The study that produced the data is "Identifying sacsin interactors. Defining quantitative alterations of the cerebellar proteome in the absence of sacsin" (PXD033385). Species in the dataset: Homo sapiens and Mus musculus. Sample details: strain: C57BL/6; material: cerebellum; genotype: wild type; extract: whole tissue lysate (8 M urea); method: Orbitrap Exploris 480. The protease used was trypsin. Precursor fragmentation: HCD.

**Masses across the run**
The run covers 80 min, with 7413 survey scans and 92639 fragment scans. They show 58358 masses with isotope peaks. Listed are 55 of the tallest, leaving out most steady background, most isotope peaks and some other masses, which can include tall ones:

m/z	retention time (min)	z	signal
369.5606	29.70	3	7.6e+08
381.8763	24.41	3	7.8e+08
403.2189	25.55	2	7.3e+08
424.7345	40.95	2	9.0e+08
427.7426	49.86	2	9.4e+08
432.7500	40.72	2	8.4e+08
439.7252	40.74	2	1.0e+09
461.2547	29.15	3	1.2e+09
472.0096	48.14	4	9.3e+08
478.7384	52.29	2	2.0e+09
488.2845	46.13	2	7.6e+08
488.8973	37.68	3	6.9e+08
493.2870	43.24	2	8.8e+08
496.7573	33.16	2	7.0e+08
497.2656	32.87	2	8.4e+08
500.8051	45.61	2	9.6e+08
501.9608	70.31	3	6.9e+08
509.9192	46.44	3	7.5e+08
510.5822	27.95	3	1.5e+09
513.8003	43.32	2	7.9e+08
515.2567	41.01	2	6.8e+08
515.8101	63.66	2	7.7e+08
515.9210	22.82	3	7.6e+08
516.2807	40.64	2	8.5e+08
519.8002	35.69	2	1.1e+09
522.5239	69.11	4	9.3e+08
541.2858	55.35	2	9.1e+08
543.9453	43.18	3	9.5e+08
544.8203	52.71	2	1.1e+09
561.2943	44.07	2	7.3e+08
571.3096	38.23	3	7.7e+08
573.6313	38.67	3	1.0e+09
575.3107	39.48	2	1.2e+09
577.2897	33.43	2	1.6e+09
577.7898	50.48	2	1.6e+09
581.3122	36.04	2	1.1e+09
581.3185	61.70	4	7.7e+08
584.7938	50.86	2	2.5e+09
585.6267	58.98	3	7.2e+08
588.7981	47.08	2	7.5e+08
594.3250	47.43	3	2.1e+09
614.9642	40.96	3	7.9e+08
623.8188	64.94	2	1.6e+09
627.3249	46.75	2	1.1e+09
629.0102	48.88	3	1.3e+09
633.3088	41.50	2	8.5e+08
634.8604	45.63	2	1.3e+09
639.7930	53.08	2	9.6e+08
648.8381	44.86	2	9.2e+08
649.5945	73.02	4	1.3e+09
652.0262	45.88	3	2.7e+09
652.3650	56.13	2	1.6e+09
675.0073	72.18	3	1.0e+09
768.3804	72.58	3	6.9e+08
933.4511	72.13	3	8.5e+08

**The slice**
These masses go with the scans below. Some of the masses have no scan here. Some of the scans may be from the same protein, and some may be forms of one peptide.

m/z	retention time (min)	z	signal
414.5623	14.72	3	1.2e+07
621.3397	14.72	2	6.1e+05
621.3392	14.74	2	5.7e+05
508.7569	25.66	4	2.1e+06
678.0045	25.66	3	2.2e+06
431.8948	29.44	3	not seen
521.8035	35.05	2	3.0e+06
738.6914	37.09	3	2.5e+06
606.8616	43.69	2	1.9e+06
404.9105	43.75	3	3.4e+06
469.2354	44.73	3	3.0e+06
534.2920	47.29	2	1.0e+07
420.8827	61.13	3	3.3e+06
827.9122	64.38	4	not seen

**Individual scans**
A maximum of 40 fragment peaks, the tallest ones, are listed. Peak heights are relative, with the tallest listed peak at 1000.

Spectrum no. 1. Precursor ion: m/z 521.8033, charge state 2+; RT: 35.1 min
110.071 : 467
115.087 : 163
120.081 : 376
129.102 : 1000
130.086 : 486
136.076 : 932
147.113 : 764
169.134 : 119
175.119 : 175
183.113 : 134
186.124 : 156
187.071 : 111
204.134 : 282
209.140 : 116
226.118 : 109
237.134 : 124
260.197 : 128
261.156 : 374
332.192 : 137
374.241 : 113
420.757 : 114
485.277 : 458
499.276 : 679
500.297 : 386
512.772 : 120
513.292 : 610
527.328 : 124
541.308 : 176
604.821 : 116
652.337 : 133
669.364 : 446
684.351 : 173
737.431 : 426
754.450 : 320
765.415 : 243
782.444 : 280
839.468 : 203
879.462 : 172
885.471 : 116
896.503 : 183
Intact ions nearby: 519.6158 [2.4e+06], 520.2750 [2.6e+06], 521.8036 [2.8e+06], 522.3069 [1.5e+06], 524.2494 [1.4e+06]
Candidate peptides: {"(carb)-RVIEQLGGK": "75%"}
From: V-type proton ATPase subunit H (Atp6v1h, Q8BVE3), if the peptide is right
Assigned peaks:
147.113,y1
204.134,y2
261.156,y3
374.241,y4
541.308,b4
669.364,b5
782.444,b6
839.468,b7
896.503,b8
129.102,y1-H2O
130.086,y1-NH3
186.124,y2-H2O
485.277,y5-NH3
652.337,b5-NH3
765.415,b6-NH3
879.462,b8-NH3
513.292,precursor-NH3++

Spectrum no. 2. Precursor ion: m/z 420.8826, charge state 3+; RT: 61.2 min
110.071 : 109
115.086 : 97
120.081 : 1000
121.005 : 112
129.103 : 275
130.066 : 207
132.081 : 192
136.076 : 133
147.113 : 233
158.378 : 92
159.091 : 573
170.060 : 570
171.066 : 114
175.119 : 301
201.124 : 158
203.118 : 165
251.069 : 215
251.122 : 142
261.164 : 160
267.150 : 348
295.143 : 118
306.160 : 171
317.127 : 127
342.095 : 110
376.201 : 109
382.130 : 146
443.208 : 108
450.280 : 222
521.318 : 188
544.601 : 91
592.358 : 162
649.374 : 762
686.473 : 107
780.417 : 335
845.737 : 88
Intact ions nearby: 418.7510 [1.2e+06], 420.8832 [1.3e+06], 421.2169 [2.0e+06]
Candidate peptides: {"WFFMGAAFRK": "99%"}
From: Alpha-1-acid glycoprotein 1 (Orm1, Q60590)
Assigned peaks:
147.113,y1
450.280,y3
521.318,y4
261.164,y4++
592.358,y5
649.374,y6
780.417,y7
129.103,y1-H2O
306.160,a2
267.150,FF-CO internal
295.143,FF internal
120.081,immonium F
159.091,immonium W

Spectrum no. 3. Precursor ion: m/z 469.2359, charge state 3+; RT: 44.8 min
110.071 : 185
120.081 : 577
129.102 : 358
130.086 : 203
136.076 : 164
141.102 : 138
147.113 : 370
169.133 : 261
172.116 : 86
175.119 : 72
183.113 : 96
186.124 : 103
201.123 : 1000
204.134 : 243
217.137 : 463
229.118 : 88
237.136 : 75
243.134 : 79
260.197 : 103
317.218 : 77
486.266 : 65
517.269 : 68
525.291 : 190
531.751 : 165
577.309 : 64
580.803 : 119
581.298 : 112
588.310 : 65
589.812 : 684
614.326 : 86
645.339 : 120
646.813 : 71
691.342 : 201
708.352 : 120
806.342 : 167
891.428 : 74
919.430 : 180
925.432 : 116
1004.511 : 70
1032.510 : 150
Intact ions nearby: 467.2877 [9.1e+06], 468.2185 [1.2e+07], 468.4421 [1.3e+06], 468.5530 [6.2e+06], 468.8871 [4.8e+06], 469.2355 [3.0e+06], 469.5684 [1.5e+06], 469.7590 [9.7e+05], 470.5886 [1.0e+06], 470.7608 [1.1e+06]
Candidate peptides: {"LMVHNW(ox)EYLGK": "65%"}
From: V-type proton ATPase subunit H (Atp6v1h, Q8BVE3), if the peptide is right
Assigned peaks:
147.113,y1
204.134,y2
317.218,y3
925.432,y7
531.751,y8++
581.298,y9++
646.813,y10++
129.102,y1-H2O
130.086,y1-NH3
186.124,y2-H2O
217.137,a2
110.071,immonium H
136.076,immonium Y

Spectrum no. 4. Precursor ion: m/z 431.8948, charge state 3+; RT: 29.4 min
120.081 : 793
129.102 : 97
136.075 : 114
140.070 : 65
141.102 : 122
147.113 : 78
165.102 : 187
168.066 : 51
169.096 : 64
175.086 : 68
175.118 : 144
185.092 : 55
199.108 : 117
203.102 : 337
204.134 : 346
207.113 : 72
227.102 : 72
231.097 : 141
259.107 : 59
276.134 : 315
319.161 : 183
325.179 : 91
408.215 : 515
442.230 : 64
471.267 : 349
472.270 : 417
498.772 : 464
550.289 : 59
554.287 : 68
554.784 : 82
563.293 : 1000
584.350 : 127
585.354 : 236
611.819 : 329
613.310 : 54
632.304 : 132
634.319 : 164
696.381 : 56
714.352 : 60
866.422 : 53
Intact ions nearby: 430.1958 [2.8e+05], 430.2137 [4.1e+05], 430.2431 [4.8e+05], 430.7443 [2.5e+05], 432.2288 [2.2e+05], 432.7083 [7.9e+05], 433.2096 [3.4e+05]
Candidate peptides: {"APEINRGYFAR": "99%"}
From: Leucine carboxyl methyltransferase 1 (Lcmt1, A2RTH5)
Assigned peaks:
175.118,y1
613.310,y5
442.230,y7++
498.772,y8++
563.293,y9++
611.819,y10++
408.215,y10+++
169.096,b2
866.422,y7-NH3
554.287,y9-H2O++
554.784,y9-NH3++
141.102,a2
199.108,PE-CO internal
227.102,PE internal
120.081,immonium F
136.075,immonium Y

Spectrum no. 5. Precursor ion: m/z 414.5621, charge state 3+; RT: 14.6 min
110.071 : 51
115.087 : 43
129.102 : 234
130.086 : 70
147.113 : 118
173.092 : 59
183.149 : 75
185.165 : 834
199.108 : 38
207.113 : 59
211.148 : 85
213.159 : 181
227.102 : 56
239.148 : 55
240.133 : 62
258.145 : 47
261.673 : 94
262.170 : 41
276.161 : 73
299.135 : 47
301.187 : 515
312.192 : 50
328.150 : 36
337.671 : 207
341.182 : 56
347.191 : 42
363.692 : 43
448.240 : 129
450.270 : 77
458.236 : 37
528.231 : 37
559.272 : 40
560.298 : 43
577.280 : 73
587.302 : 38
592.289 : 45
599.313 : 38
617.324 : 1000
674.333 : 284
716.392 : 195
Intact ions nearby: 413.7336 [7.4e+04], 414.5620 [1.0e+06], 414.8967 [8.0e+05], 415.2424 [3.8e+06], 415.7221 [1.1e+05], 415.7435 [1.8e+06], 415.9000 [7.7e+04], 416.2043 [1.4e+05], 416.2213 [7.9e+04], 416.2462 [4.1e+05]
Candidate peptides: {"QKPITPETAEK": "99%"}
From: Cell division control protein 42 homolog (Cdc42, P60766)
Assigned peaks:
147.113,y1
347.191,y3
448.240,y4
577.280,y5
674.333,y6
337.671,y6++
129.102,y1-H2O
130.086,y1-NH3
258.145,y2-H2O
559.272,y5-H2O
239.148,b2-H2O
240.133,b2-NH3
450.270,b4-NH3
276.161,b5-NH3++
312.192,PIT internal
328.150,TPE internal
528.231,PETAE internal

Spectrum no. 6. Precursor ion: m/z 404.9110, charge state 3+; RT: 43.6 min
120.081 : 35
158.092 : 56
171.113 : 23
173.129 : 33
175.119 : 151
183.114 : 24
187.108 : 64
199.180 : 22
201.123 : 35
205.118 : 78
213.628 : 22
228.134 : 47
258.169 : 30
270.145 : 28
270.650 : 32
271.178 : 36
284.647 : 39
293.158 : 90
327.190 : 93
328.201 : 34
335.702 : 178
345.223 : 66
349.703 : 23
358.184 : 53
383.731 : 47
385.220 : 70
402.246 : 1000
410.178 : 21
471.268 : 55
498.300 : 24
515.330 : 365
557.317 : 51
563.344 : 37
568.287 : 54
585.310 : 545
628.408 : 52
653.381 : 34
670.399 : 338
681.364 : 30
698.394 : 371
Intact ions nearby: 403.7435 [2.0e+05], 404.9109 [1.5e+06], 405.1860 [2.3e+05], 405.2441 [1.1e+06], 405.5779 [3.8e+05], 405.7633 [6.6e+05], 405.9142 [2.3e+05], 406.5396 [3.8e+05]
Candidate peptides: {"SNRLNILGGLR": "99%"}
From: Mitochondrial adenyl nucleotide antiporter SLC25A23 (Slc25a23, Q6GQS1)
Assigned peaks:
175.119,y1
345.223,y3
402.246,y4
515.330,y5
258.169,y5++
628.408,y6
563.344,y10++
358.184,b3
471.268,b4
585.310,b5
293.158,b5++
698.394,b6
349.703,b6++
158.092,y1-NH3
271.178,y2-NH3
328.201,y3-NH3
385.220,y4-NH3
498.300,y5-NH3
568.287,b5-NH3
284.647,b5-NH3++
681.364,b6-NH3
557.317,a5
670.399,a6
171.113,LG internal
228.134,LN internal

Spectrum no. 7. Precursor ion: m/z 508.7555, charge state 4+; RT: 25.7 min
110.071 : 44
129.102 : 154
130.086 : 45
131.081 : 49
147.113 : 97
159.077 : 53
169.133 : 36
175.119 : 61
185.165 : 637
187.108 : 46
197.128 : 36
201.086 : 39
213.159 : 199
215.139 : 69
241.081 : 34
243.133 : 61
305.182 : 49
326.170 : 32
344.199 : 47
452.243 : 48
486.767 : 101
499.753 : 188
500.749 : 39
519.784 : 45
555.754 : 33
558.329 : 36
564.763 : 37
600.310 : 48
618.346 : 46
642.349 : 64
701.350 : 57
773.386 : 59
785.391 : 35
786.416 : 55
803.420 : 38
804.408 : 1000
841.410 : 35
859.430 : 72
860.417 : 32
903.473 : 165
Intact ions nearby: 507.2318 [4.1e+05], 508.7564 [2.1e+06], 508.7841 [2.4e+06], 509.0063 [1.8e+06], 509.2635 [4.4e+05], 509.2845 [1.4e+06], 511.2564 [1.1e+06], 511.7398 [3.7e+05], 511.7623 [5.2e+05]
Candidate peptides: {"TKPVESMLEGTGTTSAHGTK": "90%"}
From: Solute carrier family 7 member 14 (Slc7a14, Q8BXR1)
Assigned peaks:
147.113,y1
305.182,y3
600.310,y6
859.430,y9
642.349,b6
773.386,b7
129.102,y1-H2O
130.086,y1-NH3
841.410,y9-H2O
564.763,y12-H2O++
326.170,PVE internal
110.071,immonium H

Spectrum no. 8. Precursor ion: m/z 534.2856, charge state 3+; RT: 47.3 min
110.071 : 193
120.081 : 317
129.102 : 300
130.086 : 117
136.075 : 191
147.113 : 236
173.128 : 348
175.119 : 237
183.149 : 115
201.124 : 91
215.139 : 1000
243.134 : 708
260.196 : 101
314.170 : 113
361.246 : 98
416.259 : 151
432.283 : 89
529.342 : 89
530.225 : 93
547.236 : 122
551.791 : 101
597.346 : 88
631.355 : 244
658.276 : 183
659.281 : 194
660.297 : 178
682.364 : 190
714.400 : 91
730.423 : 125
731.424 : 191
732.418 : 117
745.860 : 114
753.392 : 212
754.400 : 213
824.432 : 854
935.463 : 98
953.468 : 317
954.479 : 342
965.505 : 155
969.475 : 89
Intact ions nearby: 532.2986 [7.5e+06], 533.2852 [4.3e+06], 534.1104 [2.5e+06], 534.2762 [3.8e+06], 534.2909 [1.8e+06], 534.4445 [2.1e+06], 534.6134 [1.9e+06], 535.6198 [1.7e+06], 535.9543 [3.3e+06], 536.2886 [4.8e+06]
Candidate peptides: no confident match

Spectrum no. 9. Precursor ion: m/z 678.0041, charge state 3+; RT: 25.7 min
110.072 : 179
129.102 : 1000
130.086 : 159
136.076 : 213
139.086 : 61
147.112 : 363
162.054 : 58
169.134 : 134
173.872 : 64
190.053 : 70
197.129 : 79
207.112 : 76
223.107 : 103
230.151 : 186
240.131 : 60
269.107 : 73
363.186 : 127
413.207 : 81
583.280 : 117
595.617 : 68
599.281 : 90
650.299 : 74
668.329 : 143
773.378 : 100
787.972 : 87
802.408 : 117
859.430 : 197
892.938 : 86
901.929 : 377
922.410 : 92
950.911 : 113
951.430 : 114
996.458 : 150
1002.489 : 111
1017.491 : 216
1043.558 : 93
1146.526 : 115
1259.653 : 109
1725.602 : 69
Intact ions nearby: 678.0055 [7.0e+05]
Same neutral mass as scan 7, in a different charge state and at about the same time. Recurring here: that scan's b7, y1 and y9.
Candidate peptides: {"TKPVESMLEGTGTTSAHGTK": "90%"}
From: Solute carrier family 7 member 14 (Slc7a14, Q8BXR1)
Assigned peaks:
147.112,y1
802.408,y8
859.430,y9
1017.491,y11
1146.526,y12
901.929,y18++
230.151,b2
773.378,b7
892.938,b18++
129.102,y1-H2O
130.086,y1-NH3
583.280,y6-NH3
110.072,immonium H

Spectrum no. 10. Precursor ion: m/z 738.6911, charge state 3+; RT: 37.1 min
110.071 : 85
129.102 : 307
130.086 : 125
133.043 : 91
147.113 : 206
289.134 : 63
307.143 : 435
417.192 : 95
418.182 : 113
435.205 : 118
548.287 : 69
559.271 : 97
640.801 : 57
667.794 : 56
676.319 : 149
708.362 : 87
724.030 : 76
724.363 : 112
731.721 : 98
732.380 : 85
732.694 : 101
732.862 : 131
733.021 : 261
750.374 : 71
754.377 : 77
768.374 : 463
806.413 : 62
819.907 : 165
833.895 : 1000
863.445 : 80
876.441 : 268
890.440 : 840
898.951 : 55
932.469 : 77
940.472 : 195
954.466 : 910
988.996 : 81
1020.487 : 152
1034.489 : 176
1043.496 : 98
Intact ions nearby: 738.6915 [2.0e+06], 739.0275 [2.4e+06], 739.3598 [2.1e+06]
Candidate peptides: {"STERETRQEYALAMIQC(cam)K": "99%"}
From: V-type proton ATPase subunit H (Atp6v1h, Q8BVE3)
Assigned peaks:
147.113,y1
307.143,y2
435.205,y3
548.287,y4
750.374,y6
863.445,y7
806.413,y13++
559.271,b9++
640.801,b10++
676.319,b11++
732.862,b12++
768.374,b13++
833.895,b14++
890.440,b15++
954.466,b16++
1034.489,b17++
129.102,y1-H2O
130.086,y1-NH3
289.134,y2-H2O
417.192,y3-H2O
418.182,y3-NH3
940.472,y15-NH3++
667.794,b11-NH3++
732.694,precursor-H2O+++
733.021,precursor-NH3+++
133.043,immonium C(cam)

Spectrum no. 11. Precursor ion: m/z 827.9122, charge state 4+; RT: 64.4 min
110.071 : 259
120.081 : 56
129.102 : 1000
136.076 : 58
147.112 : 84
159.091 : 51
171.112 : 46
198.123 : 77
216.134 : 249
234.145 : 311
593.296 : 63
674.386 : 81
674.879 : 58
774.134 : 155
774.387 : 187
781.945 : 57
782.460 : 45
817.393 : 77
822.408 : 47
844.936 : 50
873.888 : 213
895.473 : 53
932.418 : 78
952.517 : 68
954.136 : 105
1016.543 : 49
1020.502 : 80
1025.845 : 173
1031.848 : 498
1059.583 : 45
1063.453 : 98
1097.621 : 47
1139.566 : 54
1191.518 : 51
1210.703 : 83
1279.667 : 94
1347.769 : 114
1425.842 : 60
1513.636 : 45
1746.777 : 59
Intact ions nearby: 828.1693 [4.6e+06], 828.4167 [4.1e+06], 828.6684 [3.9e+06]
Candidate peptides: {"SKPLLFRPIMELHPEDTLQMDSHMLDSK": "90%"}
From: Leucine carboxyl methyltransferase 1 (Lcmt1, A2RTH5)
Assigned peaks:
147.112,y1
234.145,y2
593.296,y5
817.393,y7
932.418,y8
1063.453,y9
1191.518,y10
1746.777,y15
873.888,y15++
1031.848,y26+++
774.134,y26++++
216.134,b2
1425.842,b12
781.945,b13++
952.517,b16++
1059.583,b18++
1025.845,b26+++
129.102,y1-H2O
198.123,b2-H2O
110.071,immonium H
120.081,immonium F
774.387,y26++++ isotope

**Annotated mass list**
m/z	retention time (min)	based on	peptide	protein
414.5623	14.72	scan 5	QKPITPETAEK	Cdc42
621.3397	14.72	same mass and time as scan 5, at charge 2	QKPITPETAEK	Cdc42
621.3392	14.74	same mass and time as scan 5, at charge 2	QKPITPETAEK	Cdc42
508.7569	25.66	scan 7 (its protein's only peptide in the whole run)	TKPVESMLEGTGTTSAHGTK	Slc7a14 (rests on one peptide)
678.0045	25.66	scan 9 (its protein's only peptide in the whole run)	TKPVESMLEGTGTTSAHGTK	Slc7a14 (rests on one peptide)
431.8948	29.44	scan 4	APEINRGYFAR	Lcmt1
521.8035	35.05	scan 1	(carb)-RVIEQLGGK (uncertain)	Atp6v1h, if the peptide is right
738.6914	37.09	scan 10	STERETRQEYALAMIQC(cam)K	Atp6v1h
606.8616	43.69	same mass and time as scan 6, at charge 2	SNRLNILGGLR	Slc25a23
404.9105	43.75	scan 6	SNRLNILGGLR	Slc25a23
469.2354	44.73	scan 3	LMVHNW(ox)EYLGK (uncertain)	Atp6v1h, if the peptide is right
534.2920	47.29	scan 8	not assigned	-
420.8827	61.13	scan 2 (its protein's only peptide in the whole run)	WFFMGAAFRK	Orm1 (rests on one peptide)
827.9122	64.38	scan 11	SKPLLFRPIMELHPEDTLQMDSHMLDSK	Lcmt1

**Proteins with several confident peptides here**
- Scans 4 and 11: 2 peptides of Leucine carboxyl methyltransferase 1 (Lcmt1, A2RTH5). These scans cover residues 61-71 and 134-161 of its 332 residues.